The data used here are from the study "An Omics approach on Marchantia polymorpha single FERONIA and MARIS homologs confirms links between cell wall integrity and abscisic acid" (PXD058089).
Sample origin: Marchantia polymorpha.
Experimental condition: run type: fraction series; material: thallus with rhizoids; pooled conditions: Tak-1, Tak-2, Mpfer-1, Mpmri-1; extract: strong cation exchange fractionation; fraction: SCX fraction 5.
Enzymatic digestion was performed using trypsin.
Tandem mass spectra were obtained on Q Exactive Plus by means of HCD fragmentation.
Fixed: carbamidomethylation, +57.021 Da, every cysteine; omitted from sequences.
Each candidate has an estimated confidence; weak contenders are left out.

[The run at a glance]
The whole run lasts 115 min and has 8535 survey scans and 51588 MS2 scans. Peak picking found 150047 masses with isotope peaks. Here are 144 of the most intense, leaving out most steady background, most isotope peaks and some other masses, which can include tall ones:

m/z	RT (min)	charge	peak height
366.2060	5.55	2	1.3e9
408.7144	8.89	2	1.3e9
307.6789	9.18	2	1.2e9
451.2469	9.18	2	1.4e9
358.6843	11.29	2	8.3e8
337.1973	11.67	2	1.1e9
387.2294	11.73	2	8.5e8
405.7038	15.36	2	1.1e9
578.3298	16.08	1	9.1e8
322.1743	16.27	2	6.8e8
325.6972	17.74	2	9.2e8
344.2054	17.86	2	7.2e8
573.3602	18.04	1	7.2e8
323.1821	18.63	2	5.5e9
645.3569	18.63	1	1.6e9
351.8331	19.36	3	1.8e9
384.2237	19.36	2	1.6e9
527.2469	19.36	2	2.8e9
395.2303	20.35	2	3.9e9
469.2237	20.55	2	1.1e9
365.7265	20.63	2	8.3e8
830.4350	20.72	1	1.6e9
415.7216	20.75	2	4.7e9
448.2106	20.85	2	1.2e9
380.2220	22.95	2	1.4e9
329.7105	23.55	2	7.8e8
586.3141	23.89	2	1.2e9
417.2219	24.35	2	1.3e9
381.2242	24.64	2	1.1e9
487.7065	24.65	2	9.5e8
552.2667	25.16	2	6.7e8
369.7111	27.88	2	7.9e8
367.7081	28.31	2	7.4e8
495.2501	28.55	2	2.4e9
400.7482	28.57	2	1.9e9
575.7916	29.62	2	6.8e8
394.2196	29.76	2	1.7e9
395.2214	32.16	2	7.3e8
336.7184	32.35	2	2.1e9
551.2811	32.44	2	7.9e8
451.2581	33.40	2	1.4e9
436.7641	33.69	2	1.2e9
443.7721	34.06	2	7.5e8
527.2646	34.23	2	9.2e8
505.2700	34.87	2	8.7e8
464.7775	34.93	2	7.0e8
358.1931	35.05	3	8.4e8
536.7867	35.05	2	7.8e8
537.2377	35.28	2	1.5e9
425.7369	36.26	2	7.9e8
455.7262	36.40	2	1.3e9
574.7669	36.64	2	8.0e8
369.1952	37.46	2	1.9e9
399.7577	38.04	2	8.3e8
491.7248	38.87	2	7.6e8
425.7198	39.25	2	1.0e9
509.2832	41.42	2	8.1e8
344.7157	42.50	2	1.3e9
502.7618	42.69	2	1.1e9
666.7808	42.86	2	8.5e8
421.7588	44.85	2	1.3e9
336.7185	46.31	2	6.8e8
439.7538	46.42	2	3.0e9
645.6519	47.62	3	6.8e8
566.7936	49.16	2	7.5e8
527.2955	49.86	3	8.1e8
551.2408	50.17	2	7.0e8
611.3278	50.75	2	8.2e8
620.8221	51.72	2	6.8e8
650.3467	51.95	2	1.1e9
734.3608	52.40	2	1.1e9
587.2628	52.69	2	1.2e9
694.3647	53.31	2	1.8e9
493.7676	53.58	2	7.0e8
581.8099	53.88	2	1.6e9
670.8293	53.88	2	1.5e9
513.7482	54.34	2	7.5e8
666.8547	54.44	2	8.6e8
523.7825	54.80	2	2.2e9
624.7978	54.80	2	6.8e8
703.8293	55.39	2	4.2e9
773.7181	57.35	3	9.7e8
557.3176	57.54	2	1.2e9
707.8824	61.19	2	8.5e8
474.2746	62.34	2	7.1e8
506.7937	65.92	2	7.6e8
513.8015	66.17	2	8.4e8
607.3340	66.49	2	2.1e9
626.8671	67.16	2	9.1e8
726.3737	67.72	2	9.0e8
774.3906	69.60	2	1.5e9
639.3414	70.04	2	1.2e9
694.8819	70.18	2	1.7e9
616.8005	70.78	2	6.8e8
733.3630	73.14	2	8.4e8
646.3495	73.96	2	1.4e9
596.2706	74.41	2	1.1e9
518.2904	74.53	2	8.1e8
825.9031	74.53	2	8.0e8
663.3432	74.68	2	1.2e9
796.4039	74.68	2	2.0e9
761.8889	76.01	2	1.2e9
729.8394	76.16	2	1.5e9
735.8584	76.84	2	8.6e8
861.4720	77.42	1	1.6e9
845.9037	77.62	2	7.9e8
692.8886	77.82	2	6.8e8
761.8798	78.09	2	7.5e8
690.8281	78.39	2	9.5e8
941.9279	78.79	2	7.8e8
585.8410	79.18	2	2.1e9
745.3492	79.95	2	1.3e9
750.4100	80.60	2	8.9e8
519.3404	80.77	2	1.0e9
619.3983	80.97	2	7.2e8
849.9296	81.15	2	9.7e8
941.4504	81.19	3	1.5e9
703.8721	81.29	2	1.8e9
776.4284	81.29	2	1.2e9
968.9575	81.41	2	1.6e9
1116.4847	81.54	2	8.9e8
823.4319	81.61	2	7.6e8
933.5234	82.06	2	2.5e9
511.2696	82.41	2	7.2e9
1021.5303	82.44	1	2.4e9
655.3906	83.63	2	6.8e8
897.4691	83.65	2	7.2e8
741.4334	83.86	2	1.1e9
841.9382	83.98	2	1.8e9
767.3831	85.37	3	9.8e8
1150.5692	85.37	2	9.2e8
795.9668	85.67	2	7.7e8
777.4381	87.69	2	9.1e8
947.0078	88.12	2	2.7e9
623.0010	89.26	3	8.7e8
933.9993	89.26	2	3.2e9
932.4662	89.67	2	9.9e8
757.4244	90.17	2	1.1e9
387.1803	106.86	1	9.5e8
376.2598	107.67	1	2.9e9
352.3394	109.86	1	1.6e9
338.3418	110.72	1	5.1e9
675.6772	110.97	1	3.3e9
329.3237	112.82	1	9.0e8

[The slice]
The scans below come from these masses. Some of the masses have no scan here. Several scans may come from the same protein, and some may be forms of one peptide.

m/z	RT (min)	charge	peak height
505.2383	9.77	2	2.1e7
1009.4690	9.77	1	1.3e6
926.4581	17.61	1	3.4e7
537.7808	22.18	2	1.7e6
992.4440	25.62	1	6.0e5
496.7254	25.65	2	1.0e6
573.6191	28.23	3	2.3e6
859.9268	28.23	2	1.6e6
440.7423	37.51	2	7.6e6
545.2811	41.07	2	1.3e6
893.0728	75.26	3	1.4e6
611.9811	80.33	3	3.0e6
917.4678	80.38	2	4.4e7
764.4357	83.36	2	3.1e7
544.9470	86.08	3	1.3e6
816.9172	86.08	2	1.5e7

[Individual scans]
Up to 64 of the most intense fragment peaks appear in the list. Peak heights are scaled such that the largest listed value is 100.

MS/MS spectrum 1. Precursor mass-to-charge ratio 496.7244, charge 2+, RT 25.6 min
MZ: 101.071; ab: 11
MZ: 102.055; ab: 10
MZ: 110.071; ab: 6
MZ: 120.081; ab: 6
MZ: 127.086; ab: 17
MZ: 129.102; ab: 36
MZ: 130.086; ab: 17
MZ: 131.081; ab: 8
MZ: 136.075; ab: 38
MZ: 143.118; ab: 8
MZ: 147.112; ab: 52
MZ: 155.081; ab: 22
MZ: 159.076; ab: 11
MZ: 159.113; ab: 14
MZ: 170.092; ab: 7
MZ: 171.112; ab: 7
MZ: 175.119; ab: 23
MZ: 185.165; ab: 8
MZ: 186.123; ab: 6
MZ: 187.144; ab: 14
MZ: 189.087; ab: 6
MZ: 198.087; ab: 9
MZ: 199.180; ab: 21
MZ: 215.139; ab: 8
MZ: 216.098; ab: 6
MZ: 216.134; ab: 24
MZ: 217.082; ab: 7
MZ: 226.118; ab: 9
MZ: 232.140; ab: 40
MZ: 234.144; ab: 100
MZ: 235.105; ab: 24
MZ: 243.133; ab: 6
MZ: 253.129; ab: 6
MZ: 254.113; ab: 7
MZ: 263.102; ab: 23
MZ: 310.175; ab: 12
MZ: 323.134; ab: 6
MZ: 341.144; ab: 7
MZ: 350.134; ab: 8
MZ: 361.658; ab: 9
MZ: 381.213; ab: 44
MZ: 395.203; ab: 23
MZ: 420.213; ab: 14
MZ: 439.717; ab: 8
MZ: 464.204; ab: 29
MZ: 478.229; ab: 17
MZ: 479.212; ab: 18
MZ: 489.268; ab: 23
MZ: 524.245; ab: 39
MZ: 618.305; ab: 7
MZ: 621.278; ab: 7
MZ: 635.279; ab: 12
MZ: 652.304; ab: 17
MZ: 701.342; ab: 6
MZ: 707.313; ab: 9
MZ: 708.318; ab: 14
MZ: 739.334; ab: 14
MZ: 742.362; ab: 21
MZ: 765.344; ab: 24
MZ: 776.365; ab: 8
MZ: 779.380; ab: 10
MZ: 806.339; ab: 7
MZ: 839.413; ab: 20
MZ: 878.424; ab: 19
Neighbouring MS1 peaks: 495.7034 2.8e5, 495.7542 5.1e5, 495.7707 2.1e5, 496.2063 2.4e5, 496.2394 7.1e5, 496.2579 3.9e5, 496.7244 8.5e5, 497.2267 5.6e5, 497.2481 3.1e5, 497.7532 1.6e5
Identified fragments: 175.119 is y1 +R, 232.140 is y2 +G, 395.203 is y3 +Y, 524.245 is y4 +E, 652.304 is y5 +Q, 739.334 is y6 +S, 254.113 is b3 +(-17.03)-QAA, 341.144 is b4 +S, 635.279 is y5-NH3, 361.658 is y6-NH3 2+, 323.134 is b4-H2O, 155.081 is a2, 226.118 is a3, 350.134 is EYG internal, 101.071 is Imm-Q, 102.055 is Imm-E, 136.075 is Imm-Y
Best candidate: (-17.03)-QAASQEYGR
Reliability: almost certain, 99%
From: GMP synthase [glutamine-hydrolyzing] (AXG93_1200s1670, A0A176WLP6)

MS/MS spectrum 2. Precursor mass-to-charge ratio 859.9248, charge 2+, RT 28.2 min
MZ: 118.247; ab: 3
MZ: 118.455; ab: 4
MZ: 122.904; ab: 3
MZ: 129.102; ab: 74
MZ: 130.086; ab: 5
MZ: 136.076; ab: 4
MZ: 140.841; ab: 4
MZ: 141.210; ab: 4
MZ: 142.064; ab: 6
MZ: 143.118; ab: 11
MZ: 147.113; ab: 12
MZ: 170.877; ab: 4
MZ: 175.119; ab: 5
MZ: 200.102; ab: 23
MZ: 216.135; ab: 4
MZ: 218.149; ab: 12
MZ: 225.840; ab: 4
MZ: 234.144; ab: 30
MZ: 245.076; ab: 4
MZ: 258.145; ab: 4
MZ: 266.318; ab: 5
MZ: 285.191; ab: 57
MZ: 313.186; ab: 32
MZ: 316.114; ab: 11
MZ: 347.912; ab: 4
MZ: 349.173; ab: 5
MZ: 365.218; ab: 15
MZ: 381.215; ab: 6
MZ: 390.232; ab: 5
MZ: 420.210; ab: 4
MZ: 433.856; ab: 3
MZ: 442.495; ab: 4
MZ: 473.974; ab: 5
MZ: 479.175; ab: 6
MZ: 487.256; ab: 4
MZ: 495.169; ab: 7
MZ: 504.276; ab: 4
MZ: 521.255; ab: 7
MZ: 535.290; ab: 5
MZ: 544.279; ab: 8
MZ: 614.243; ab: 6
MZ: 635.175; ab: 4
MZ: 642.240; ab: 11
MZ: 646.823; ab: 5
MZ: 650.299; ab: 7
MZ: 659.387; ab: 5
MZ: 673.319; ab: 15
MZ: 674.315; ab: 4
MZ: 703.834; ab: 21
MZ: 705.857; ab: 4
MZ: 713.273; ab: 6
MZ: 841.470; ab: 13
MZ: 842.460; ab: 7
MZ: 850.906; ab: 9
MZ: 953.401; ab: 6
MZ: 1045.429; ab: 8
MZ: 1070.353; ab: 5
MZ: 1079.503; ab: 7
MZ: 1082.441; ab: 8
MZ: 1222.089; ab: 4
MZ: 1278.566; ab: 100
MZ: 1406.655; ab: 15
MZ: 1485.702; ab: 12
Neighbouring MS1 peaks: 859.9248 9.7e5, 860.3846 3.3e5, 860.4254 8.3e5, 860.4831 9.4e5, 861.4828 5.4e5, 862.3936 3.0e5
Identified fragments: 147.113 is y1 +K, 234.144 is y2 +S, 349.173 is y3 +D, 420.210 is y4 +A, 521.255 is y5 +T, 650.299 is y6 +E, 953.401 is y9 +SSE, 1082.441 is y10 +E, 1278.566 is y12 +PV, 1406.655 is y13 +K, 703.834 is y13 2+, 200.102 is b3 +AAG, 313.186 is b4 +I, 1485.702 is b15, 129.102 is y1-H2O, 130.086 is y1-NH3, 216.135 is y2-H2O, 285.191 is a4
Best candidate: AAGIKPVESSEETADSK
Reliability: almost certain, 99%
From: Mechanosensitive ion channel protein (AXG93_4360s1230, A0A176W1G9)

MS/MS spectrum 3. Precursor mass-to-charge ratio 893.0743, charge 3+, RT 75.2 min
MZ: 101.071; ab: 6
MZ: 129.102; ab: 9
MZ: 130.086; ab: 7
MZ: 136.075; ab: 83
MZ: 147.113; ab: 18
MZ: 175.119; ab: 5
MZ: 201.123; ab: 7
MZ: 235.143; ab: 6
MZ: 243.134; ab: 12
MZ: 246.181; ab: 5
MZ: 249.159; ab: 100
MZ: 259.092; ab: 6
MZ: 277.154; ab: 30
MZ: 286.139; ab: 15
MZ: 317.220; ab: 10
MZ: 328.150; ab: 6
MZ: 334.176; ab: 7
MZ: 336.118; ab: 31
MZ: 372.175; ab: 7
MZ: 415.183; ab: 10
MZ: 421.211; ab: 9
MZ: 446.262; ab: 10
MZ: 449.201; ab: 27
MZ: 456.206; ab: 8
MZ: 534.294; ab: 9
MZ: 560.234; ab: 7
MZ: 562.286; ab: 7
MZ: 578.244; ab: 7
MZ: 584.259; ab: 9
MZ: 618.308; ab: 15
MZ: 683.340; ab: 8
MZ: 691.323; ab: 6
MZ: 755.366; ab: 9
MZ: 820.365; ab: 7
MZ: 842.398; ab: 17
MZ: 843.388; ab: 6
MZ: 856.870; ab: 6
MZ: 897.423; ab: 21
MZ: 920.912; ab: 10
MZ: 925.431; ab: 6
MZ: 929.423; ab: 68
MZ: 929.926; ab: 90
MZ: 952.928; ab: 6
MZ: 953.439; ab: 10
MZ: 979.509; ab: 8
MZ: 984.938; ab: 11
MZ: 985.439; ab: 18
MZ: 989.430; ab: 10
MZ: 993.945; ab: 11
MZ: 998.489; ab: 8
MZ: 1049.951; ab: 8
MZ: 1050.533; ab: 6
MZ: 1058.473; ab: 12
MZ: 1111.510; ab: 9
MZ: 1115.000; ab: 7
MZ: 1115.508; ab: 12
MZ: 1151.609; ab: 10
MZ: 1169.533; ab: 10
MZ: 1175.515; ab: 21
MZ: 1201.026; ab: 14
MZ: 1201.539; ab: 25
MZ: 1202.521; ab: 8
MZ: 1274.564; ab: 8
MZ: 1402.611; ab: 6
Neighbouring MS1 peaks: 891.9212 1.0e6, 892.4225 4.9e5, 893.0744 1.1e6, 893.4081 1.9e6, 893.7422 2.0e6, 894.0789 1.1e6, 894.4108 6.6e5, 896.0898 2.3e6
Identified fragments: 147.113 is y1 +K, 246.181 is y2 +V, 317.220 is y3 +A, 446.262 is y4 +E, 618.308 is y6 +GD, 755.366 is y7 +H, 842.398 is y8 +S, 989.430 is y9 +M(+15.99), 1175.515 is y10 +W, 1274.564 is y11 +V, 929.423 is y16 2+, 993.945 is y17 2+ +E, 1058.473 is y18 2+ +E, 1115.000 is y19 2+ +L, 1201.026 is y21 2+ +GD, 277.154 is b2 +LY, 334.176 is b3 +G, 449.201 is b4 +D, 562.286 is b5 +L, 691.323 is b6 +E, 820.365 is b7 +E, 129.102 is y1-H2O, 130.086 is y1-NH3, 925.431 is y9-CH4SO, 1111.510 is y10-CH4SO, 897.423 is y16-CH4SO 2+, 920.912 is y16-NH3 2+, 984.938 is y17-H2O 2+, 985.439 is y17-NH3 2+, 1049.951 is b18-H2O 2+, 249.159 is a2, 534.294 is a5, 243.134 is LE internal, 259.092 is EE internal, 286.139 is GDL internal, 328.150 is EPT internal, 336.118 is YGD internal, 372.175 is LEE internal, 415.183 is GDLE internal, 456.206 is PTEQ internal, 101.071 is Imm-Q, 136.075 is Imm-Y, 929.926 is y16 2+ iso1, 1115.508 is y19 2+ iso1
Best candidate: LYGDLEEPTEQQVWM(+15.99)SHGDEAVK
Reliability: almost certain, 99%
From: GMP synthase [glutamine-hydrolyzing] (AXG93_1200s1670, A0A176WLP6)

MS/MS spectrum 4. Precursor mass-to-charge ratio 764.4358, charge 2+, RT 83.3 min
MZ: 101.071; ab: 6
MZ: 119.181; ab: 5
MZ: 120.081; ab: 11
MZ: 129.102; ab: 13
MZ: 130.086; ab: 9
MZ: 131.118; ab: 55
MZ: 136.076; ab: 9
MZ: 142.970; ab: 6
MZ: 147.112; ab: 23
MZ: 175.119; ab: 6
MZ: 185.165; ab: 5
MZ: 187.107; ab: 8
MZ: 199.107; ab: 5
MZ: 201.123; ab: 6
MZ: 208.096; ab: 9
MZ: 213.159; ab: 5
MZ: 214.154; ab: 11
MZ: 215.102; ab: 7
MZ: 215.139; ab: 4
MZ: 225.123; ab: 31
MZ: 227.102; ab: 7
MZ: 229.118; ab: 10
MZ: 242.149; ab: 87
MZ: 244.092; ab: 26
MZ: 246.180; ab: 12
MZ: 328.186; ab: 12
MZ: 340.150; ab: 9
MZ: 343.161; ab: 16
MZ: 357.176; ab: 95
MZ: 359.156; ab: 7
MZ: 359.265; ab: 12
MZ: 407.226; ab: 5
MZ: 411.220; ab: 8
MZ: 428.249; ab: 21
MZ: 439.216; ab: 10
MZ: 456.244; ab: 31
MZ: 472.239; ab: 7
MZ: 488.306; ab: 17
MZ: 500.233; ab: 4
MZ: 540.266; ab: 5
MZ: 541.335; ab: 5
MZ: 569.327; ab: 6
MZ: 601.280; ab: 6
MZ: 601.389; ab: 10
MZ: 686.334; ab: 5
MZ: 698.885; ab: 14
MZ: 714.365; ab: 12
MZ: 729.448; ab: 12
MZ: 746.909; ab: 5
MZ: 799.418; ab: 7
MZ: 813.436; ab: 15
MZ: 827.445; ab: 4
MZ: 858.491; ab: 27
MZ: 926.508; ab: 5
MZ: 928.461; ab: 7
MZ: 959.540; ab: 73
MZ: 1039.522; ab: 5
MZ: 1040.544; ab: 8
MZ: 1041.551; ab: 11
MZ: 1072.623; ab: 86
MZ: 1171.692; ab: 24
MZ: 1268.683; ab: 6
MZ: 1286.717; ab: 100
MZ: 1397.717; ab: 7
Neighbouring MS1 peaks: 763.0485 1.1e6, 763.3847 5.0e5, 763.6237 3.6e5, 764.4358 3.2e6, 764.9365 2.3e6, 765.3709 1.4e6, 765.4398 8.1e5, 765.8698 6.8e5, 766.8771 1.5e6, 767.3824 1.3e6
Identified fragments: 147.112 is y1 +K, 246.180 is y2 +V, 359.265 is y3 +L, 488.306 is y4 +E, 601.389 is y5 +I, 729.448 is y6 +Q, 858.491 is y7 +E, 959.540 is y8 +T, 1072.623 is y9 +L, 1171.692 is y10 +V, 1286.717 is y11 +D, 242.149 is b2 +LQ, 357.176 is b3 +D, 456.244 is b4 +V, 569.327 is b5 +L, 799.418 is b7 +TE, 129.102 is y1-H2O, 130.086 is y1-NH3, 698.885 is y12-H2O 2+, 225.123 is b2-NH3, 340.150 is b3-NH3, 439.216 is b4-NH3, 214.154 is a2, 428.249 is a4, 541.335 is a5, 185.165 is VL-CO internal, 187.107 is DV-CO internal, 213.159 is VL internal, 215.102 is DV internal, 215.139 is LT internal, 244.092 is QD internal, 328.186 is DVL internal, 343.161 is QDV internal, 359.156 is TEQ internal, 472.239 is LTEQ internal, 500.233 is EQIE internal, 101.071 is Imm-Q
Best candidate: LQDVLTEQIELVK
Reliability: almost certain, 99%
From: GMP synthase [glutamine-hydrolyzing] (AXG93_1200s1670, A0A176WLP6)

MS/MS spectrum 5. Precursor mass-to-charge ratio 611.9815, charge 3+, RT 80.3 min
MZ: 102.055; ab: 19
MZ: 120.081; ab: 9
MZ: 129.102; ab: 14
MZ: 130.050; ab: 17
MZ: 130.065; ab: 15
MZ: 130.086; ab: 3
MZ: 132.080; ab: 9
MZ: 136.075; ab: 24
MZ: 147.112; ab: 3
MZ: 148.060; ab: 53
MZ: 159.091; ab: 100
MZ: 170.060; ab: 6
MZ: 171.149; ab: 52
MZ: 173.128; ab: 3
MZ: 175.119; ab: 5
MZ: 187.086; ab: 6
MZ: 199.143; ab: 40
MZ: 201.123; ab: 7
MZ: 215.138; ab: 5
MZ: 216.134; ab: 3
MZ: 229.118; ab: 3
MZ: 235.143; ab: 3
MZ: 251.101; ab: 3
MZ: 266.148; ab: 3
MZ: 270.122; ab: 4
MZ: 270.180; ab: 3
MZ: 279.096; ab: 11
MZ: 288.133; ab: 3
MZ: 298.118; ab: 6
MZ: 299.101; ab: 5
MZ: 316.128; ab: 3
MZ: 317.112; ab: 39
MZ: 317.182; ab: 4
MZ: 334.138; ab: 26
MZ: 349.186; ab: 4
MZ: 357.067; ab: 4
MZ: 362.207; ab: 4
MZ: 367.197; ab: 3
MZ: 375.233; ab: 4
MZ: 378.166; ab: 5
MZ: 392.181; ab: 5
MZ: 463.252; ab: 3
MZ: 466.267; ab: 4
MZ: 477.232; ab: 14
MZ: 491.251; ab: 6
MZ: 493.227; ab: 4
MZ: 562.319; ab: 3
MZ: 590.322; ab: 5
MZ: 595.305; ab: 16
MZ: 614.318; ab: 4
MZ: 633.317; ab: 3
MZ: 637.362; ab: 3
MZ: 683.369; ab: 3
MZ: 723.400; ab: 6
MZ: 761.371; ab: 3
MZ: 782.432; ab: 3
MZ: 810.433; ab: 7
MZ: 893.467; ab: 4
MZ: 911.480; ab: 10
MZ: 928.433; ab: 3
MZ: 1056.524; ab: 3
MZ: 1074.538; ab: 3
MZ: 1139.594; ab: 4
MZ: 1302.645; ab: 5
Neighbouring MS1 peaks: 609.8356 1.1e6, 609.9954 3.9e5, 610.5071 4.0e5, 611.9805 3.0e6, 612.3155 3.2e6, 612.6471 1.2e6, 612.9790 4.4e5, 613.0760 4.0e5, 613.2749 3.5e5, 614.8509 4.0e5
Identified fragments: 148.060 is y1 +E, 334.138 is y2 +W, 928.433 is y8, 1056.524 is y9 +K, 199.143 is b2 +VV, 362.207 is b3 +Y, 477.232 is b4 +D, 590.322 is b5 +I, 130.050 is y1-H2O, 316.128 is y2-H2O, 171.149 is a2, 562.319 is a5, 173.128 is TV-CO internal, 201.123 is TV internal, 215.138 is IT internal, 216.134 is SK internal, 229.118 is DI internal, 251.101 is YD-CO internal, 266.148 is PPA internal, 279.096 is YD internal, 317.182 is TSK internal, 367.197 is PPAT internal, 378.166 is VYD internal, 392.181 is YDI internal, 466.267 is PPATV internal, 491.251 is VYDI internal, 493.227 is YDIT internal, 595.305 is PPATVE internal, 102.055 is Imm-E, 136.075 is Imm-Y, 159.091 is Imm-W
Best candidate: VVYDITSKPPATVEWE
Reliability: almost certain, 99%
From: GMP synthase [glutamine-hydrolyzing] (AXG93_1200s1670, A0A176WLP6)

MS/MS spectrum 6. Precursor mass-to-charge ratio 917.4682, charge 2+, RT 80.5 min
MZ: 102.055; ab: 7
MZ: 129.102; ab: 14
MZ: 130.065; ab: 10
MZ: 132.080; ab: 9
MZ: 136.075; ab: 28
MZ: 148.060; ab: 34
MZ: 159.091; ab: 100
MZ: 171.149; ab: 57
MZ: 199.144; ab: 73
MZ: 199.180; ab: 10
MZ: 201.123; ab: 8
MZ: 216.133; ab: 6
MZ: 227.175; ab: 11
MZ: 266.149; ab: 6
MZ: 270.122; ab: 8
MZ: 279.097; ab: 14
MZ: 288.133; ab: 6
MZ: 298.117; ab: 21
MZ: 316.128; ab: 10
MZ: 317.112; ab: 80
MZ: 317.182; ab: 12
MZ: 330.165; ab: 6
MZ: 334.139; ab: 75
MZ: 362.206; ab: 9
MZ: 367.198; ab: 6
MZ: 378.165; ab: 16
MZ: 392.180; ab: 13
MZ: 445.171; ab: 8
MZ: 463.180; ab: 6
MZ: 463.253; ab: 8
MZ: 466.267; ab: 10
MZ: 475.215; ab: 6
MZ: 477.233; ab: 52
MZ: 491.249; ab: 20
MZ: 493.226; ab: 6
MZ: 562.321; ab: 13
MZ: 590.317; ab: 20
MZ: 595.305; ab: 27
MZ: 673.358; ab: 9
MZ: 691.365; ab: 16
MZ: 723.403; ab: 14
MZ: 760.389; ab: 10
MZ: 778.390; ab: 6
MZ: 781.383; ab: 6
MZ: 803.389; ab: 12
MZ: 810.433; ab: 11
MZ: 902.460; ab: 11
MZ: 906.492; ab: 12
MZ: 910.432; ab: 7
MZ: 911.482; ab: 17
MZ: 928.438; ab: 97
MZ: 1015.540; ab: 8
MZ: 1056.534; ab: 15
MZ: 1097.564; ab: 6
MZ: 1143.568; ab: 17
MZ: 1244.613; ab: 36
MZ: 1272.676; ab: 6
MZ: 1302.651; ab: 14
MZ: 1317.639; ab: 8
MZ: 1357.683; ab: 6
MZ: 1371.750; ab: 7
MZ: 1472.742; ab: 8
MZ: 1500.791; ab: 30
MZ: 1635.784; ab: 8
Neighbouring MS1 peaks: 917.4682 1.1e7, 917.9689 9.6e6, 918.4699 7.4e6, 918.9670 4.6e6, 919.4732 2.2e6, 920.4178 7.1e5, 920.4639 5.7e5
The same neutral mass as scan 5, at another charge and at about the same time. The peaks in common include scan 5's b2, b3, b4, b5, y1, y2, y8 and y9.
Identified fragments: 148.060 is y1 +E, 334.139 is y2 +W, 463.180 is y3 +E, 928.438 is y8, 1056.534 is y9 +K, 1143.568 is y10 +S, 1244.613 is y11 +T, 1635.784 is y14 +YDI, 199.144 is b2 +VV, 362.206 is b3 +Y, 477.233 is b4 +D, 590.317 is b5 +I, 691.365 is b6 +T, 778.390 is b7 +S, 906.492 is b8 +K, 1272.676 is b12, 1371.750 is b13 +V, 1500.791 is b14 +E, 316.128 is y2-H2O, 445.171 is y3-H2O, 910.432 is y8-H2O, 673.358 is b6-H2O, 760.389 is b7-H2O, 171.149 is a2, 562.321 is a5, 201.123 is TV internal, 216.133 is SK internal, 266.149 is PPA internal, 279.097 is YD internal, 317.182 is TSK internal, 330.165 is DIT internal, 367.198 is PPAT internal, 378.165 is VYD internal, 392.180 is YDI internal, 466.267 is PPATV internal, 491.249 is VYDI internal, 493.226 is YDIT internal, 595.305 is PPATVE internal, 102.055 is Imm-E, 136.075 is Imm-Y, 159.091 is Imm-W
Best candidate: VVYDITSKPPATVEWE
Reliability: almost certain, 99%
From: GMP synthase [glutamine-hydrolyzing] (AXG93_1200s1670, A0A176WLP6)
Likely also present: LLEYGNMLVAEQDNVK, charge 2, m/z 918.47; its peaks: 227.175 is b2, 803.389 is y7, 902.460 is y8, 1015.540 is y9, 1317.639 is y12

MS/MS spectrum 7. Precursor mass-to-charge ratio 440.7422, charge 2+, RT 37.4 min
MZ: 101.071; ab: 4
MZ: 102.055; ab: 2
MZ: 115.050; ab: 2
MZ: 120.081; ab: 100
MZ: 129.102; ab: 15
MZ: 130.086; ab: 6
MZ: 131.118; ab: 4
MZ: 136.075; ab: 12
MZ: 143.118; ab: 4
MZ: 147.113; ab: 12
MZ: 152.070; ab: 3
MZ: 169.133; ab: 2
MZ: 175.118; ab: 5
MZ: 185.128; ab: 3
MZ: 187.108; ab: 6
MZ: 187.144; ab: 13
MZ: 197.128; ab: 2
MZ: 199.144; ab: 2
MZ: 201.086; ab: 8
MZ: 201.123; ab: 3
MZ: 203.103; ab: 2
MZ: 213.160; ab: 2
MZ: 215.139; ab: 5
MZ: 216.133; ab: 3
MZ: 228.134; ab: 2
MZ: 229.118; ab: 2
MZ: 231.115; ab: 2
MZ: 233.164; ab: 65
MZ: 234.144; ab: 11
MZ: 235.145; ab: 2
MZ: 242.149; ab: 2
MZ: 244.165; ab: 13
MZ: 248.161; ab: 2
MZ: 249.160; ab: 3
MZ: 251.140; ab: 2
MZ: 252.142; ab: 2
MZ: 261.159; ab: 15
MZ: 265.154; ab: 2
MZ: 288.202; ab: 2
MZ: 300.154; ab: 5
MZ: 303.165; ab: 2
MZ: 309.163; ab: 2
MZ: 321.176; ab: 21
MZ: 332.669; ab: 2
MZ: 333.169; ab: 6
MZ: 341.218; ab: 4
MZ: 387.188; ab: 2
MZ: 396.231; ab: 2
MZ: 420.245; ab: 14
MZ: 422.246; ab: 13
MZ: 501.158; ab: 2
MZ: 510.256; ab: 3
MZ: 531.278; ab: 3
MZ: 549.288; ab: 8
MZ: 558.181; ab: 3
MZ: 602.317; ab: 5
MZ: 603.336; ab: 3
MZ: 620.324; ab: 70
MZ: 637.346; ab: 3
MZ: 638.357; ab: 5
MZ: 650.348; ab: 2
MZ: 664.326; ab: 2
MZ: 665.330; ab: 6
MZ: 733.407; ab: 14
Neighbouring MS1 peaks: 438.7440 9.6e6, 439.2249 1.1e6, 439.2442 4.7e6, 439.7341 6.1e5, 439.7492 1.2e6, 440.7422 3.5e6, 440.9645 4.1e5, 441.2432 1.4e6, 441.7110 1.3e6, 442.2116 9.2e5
Identified fragments: 147.113 is y1 +K, 234.144 is y2 +S, 321.176 is y3 +S, 420.245 is y4 +V, 549.288 is y5 +E, 620.324 is y6 +A, 733.407 is y7 +L, 261.159 is b2 +FL, 129.102 is y1-H2O, 130.086 is y1-NH3, 216.133 is y2-H2O, 303.165 is y3-H2O, 531.278 is y5-H2O, 602.317 is y6-H2O, 233.164 is a2, 185.128 is LA internal, 187.108 is VS internal, 201.086 is AE internal, 201.123 is EV-CO internal, 229.118 is EV internal, 300.154 is AEV internal, 387.188 is AEVS internal, 102.055 is Imm-E, 120.081 is Imm-F
Best candidate: FLAEVSSK
Reliability: almost certain, 99%
From: GMP synthase [glutamine-hydrolyzing] (AXG93_1200s1670, A0A176WLP6)

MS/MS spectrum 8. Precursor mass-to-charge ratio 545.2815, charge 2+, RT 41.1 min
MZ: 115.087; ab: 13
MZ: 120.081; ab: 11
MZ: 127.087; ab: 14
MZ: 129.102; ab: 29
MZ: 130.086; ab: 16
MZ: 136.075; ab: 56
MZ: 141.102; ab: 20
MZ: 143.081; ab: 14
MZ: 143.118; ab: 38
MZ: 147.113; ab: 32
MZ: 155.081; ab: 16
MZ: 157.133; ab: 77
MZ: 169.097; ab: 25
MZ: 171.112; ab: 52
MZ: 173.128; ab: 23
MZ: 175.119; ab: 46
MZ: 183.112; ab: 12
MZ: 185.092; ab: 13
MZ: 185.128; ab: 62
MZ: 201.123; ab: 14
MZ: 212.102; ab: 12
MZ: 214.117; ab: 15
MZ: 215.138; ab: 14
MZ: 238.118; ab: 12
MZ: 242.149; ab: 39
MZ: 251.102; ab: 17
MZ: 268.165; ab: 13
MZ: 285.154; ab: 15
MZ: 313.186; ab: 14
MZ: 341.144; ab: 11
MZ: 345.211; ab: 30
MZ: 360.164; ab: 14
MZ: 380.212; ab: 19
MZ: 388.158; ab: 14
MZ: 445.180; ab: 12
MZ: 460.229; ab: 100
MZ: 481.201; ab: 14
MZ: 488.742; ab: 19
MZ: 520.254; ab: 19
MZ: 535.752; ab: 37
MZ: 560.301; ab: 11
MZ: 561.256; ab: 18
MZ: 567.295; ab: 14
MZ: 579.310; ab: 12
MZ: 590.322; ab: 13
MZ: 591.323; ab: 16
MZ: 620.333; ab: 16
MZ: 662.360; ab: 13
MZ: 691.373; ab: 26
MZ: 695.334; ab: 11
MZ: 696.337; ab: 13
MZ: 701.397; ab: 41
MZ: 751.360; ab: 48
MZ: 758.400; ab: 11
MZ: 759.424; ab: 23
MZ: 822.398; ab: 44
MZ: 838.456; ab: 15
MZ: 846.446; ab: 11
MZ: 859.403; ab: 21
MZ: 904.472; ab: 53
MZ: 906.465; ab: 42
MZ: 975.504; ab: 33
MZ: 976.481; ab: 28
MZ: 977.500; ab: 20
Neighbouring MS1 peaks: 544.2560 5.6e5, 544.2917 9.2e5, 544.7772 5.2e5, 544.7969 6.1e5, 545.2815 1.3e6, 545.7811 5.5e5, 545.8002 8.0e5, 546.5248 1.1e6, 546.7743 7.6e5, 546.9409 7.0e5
Identified fragments: 147.113 is y1 +K, 345.211 is y3 +PT, 579.310 is y5 +YA, 751.360 is y7 +GD, 822.398 is y8 +A, 460.229 is y9 2+ +P, 488.742 is y10 2+ +G, 171.112 is b2 +LG, 268.165 is b3 +P, 129.102 is y1-H2O, 130.086 is y1-NH3, 143.118 is a2, 341.144 is PAGD internal, 136.075 is Imm-Y
Best candidate: LGPAGDYAPTK
Reliability: almost certain, 99%
From: Uncharacterized protein (AXG93_2675s1330, A0A176VP58)

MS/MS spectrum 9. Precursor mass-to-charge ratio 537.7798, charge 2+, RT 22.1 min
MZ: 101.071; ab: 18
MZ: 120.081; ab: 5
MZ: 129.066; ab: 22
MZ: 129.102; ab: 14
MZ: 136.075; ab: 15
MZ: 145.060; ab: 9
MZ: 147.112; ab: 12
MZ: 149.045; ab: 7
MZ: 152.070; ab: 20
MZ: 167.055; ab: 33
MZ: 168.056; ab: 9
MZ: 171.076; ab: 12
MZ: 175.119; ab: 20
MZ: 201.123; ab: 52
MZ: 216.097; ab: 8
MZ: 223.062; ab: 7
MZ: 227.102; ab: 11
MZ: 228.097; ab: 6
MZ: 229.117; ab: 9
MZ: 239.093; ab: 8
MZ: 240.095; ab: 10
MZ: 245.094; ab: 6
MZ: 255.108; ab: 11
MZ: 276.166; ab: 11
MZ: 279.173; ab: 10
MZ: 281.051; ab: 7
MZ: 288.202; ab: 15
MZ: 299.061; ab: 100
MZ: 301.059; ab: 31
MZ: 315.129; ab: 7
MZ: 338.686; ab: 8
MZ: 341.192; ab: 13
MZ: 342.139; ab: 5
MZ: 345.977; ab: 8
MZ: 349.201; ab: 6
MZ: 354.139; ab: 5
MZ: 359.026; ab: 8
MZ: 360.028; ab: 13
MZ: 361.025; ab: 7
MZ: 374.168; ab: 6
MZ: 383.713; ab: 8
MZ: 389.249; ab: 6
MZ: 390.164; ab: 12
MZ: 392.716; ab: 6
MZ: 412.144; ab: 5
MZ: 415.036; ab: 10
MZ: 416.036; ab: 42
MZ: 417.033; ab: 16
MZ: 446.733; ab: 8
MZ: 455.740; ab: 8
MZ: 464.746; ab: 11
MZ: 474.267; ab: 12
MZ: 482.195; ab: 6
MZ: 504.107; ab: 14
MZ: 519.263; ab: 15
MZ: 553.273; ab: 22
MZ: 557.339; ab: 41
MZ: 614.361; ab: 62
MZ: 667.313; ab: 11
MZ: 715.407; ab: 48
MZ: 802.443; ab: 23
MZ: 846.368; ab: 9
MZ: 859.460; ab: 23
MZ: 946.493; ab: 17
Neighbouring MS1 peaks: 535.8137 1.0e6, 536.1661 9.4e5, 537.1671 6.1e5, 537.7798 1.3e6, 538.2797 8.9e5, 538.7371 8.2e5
Identified fragments: 175.119 is y1 +R, 276.166 is y2 +T, 389.249 is y3 +L, 557.339 is y5 +PA, 614.361 is y6 +G, 715.407 is y7 +T, 802.443 is y8 +S, 859.460 is y9 +G, 946.493 is y10 +S, 129.066 is b2 +GA, 216.097 is b3 +S, 349.201 is y7-H2O 2+, 392.716 is y8-H2O 2+, 464.746 is y10-H2O 2+, 255.108 is b4-H2O, 342.139 is b5-H2O, 101.071 is a2
Best candidate: GASGSTGPALTR
Reliability: almost certain, 99%
From: TRF2/HOY1 PH-like domain-containing protein (AXG93_2145s1890, A0A176VYK3)

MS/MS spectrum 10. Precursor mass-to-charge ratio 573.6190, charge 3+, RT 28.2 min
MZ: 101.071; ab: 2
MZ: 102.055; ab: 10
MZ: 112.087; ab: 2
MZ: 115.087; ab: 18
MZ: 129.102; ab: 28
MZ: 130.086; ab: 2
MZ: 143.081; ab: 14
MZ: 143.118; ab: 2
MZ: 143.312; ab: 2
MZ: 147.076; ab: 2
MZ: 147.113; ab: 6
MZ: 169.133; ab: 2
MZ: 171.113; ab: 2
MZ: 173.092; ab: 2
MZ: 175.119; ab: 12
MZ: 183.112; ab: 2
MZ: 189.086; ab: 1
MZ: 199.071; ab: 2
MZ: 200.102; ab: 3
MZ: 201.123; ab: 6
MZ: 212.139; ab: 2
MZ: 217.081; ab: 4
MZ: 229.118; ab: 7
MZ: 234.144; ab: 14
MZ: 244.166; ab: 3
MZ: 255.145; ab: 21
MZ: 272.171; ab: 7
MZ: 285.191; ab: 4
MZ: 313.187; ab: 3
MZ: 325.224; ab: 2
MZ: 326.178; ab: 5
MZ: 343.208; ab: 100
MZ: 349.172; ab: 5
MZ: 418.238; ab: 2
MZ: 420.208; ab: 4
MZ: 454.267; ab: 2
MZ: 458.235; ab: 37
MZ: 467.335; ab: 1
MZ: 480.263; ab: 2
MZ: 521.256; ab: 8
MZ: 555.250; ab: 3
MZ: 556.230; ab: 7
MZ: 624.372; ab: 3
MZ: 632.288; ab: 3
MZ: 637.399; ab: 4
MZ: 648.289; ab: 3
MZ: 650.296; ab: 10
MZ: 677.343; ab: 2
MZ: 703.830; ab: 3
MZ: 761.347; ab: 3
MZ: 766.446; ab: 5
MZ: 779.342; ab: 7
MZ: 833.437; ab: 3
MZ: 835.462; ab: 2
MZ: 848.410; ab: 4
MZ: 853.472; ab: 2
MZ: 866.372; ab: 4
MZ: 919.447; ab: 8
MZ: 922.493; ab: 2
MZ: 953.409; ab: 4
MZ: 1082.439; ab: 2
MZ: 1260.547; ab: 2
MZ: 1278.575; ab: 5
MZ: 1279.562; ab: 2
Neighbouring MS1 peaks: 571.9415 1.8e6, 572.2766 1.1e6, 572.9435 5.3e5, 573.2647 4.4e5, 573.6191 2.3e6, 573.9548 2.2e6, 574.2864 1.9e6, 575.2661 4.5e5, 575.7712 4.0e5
Same neutral mass as scan 2, at another charge and at about the same time. The peaks in common include scan 2's y3, y4, y5, y6, y9, y10, y12 and y13 2+.
Identified fragments: 147.113 is y1 +K, 234.144 is y2 +S, 349.172 is y3 +D, 420.208 is y4 +A, 521.256 is y5 +T, 650.296 is y6 +E, 779.342 is y7 +E, 866.372 is y8 +S, 953.409 is y9 +S, 1082.439 is y10 +E, 1278.575 is y12 +PV, 703.830 is y13 2+ +K, 143.081 is b2 +AA, 200.102 is b3 +G, 313.187 is b4 +I, 637.399 is b7 +KPV, 766.446 is b8 +E, 853.472 is b9 +S, 129.102 is y1-H2O, 130.086 is y1-NH3, 632.288 is y6-H2O, 1260.547 is y12-H2O, 212.139 is b5-H2O 2+, 835.462 is b9-H2O, 418.238 is b9-H2O 2+, 922.493 is b10-H2O, 115.087 is a2, 285.191 is a4, 325.224 is KPV internal, 454.267 is KPVE internal, 102.055 is Imm-E
Best candidate: AAGIKPVESSEETADSK
Reliability: almost certain, 99%
From: Mechanosensitive ion channel protein (AXG93_4360s1230, A0A176W1G9)

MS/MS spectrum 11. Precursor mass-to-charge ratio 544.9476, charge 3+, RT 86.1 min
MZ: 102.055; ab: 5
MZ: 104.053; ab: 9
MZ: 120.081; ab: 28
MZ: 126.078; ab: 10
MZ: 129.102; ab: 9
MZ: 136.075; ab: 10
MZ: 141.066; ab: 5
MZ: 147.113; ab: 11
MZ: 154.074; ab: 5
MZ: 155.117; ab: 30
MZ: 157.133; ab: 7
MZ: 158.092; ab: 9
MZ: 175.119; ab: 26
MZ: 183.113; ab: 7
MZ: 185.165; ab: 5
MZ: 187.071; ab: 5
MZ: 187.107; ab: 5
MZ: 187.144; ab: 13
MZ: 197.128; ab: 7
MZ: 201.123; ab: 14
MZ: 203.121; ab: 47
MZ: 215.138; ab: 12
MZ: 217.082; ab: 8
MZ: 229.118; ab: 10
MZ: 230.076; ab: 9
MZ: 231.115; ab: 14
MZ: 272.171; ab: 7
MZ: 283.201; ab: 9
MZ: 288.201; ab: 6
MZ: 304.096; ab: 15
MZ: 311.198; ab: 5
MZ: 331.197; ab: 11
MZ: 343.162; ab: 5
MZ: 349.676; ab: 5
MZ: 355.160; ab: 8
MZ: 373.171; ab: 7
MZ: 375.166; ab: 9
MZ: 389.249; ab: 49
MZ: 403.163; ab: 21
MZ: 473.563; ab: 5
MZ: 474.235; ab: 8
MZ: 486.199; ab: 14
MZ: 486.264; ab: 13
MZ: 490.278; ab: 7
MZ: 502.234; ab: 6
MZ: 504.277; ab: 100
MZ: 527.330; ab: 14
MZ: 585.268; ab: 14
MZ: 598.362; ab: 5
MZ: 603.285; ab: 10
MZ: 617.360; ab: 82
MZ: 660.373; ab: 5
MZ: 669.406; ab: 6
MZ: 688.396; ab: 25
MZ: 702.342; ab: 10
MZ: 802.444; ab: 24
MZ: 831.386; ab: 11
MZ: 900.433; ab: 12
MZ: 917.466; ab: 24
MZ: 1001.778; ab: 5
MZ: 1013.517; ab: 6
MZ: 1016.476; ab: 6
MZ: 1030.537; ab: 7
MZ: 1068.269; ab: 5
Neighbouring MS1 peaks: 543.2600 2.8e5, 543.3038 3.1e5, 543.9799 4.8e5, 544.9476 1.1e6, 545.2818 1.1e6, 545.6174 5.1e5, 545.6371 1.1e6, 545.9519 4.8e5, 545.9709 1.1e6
Identified fragments: 175.119 is y1 +R, 288.201 is y2 +L, 389.249 is y3 +T, 504.277 is y4 +D, 617.360 is y5 +L, 688.396 is y6 +A, 802.444 is y7 +N, 917.466 is y8 +D, 1030.537 is y9 +L, 231.115 is b2 +VM, 403.163 is b4 +GD, 502.234 is b5 +V, 603.285 is b6 +T, 831.386 is b8 +LD, 1016.476 is b10 +NA, 158.092 is y1-NH3, 486.264 is y4-H2O, 900.433 is y8-NH3, 1013.517 is y9-NH3, 585.268 is b6-H2O, 203.121 is a2, 375.166 is a4, 474.235 is a5, 183.113 is VT-H2O internal, 187.144 is TL-CO internal, 197.128 is TL-H2O internal, 201.123 is VT internal, 215.138 is TL internal, 217.082 is DT internal, 229.118 is LD internal, 230.076 is DN internal, 304.096 is MGD internal, 343.162 is LDN internal, 373.171 is GDVT internal, 104.053 is Imm-M
Best candidate: VMGDVTLDNALDTLR
Reliability: almost certain, 99%
From: GMP synthase [glutamine-hydrolyzing] (AXG93_1200s1670, A0A176WLP6)

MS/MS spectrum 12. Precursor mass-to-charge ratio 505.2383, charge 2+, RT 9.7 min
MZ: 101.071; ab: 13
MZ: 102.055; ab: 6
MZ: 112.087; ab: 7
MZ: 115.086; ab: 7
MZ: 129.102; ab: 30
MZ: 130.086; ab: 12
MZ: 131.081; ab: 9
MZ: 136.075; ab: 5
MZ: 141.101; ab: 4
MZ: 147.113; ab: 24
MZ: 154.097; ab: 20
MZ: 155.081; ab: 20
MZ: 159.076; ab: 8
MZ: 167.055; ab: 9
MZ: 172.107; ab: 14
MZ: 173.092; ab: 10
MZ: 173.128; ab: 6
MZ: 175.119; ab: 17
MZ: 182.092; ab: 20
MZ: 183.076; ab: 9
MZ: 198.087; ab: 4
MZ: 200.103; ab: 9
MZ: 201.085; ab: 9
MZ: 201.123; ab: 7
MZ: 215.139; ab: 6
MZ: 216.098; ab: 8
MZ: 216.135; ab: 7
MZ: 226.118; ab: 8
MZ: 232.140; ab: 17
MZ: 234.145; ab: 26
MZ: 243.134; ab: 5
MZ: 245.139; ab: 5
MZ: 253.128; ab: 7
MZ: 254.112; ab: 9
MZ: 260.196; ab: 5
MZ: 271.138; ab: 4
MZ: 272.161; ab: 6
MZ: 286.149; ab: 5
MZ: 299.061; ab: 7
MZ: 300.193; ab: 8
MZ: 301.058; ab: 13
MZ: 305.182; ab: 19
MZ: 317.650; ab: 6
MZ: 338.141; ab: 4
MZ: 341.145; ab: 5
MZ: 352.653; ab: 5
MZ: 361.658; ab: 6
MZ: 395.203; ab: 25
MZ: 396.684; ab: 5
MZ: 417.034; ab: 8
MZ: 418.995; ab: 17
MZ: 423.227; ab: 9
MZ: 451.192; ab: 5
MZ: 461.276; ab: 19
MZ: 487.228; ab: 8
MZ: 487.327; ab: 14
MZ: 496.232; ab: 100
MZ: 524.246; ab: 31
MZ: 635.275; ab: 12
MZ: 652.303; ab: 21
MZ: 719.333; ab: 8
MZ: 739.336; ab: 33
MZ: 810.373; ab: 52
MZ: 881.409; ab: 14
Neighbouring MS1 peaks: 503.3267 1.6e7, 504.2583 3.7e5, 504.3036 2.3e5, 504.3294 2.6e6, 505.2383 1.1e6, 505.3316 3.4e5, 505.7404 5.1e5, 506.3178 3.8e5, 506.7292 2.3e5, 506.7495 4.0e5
Compared with scan 1, this peptide measures about 17.03 Da heavier. The peaks in common include that scan's y1, y2, y3, y4, y5 and y6. Moved by the same mass: scan 1's b3 to 271.138.
Identified fragments: 175.119 is y1 +R, 232.140 is y2 +G, 395.203 is y3 +Y, 524.246 is y4 +E, 652.303 is y5 +Q, 739.336 is y6 +S, 810.373 is y7 +A, 881.409 is y8 +A, 200.103 is b2 +QA, 271.138 is b3 +A, 635.275 is y5-NH3, 317.650 is y5-H2O 2+, 361.658 is y6-NH3 2+, 396.684 is y7-H2O 2+, 182.092 is b2-H2O, 183.076 is b2-NH3, 253.128 is b3-H2O, 254.112 is b3-NH3, 341.145 is b4-NH3, 101.071 is a1, 172.107 is a2, 496.232 is prec-H2O 2+, 131.081 is AS-CO internal, 159.076 is AS internal, 198.087 is SQ-H2O internal, 216.098 is SQ internal, 102.055 is Imm-E, 112.087 is Imm-R-NH3, 136.075 is Imm-Y
Best candidate: QAASQEYGR
Reliability: almost certain, 99%
From: GMP synthase [glutamine-hydrolyzing] (AXG93_1200s1670, A0A176WLP6)

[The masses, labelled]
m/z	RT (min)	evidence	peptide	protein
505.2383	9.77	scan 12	QAASQEYGR	GMP synthase [glutamine-hydrolyzing] (A0A176WLP6)
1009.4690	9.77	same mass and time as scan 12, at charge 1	QAASQEYGR	GMP synthase [glutamine-hydrolyzing] (A0A176WLP6)
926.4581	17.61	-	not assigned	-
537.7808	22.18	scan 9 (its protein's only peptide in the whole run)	GASGSTGPALTR	TRF2/HOY1 PH-like domain-containing protein (A0A176VYK3) (rests on one peptide)
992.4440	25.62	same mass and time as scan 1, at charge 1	(-17.03)-QAASQEYGR	GMP synthase [glutamine-hydrolyzing] (A0A176WLP6)
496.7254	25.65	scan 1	(-17.03)-QAASQEYGR	GMP synthase [glutamine-hydrolyzing] (A0A176WLP6)
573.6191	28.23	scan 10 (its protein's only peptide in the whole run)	AAGIKPVESSEETADSK	Mechanosensitive ion channel protein (A0A176W1G9) (rests on one peptide)
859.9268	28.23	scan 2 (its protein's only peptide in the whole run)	AAGIKPVESSEETADSK	Mechanosensitive ion channel protein (A0A176W1G9) (rests on one peptide)
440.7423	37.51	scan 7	FLAEVSSK	GMP synthase [glutamine-hydrolyzing] (A0A176WLP6)
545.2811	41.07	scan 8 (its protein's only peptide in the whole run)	LGPAGDYAPTK	Uncharacterized protein (A0A176VP58) (rests on one peptide)
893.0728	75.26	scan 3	LYGDLEEPTEQQVWM(+15.99)SHGDEAVK	GMP synthase [glutamine-hydrolyzing] (A0A176WLP6)
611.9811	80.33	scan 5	VVYDITSKPPATVEWE	GMP synthase [glutamine-hydrolyzing] (A0A176WLP6)
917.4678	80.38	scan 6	VVYDITSKPPATVEWE	GMP synthase [glutamine-hydrolyzing] (A0A176WLP6)
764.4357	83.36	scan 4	LQDVLTEQIELVK	GMP synthase [glutamine-hydrolyzing] (A0A176WLP6)
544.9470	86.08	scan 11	VMGDVTLDNALDTLR	GMP synthase [glutamine-hydrolyzing] (A0A176WLP6)
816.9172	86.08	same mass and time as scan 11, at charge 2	VMGDVTLDNALDTLR	GMP synthase [glutamine-hydrolyzing] (A0A176WLP6)

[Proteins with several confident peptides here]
- Scans 1, 3, 4, 5, 6, 7, 11 and 12: 6 peptides of GMP synthase [glutamine-hydrolyzing] (AXG93_1200s1670, A0A176WLP6). These scans cover residues 112-120, 132-154, 215-227, 426-440, 507-514 and 525-540 of its 540 residues.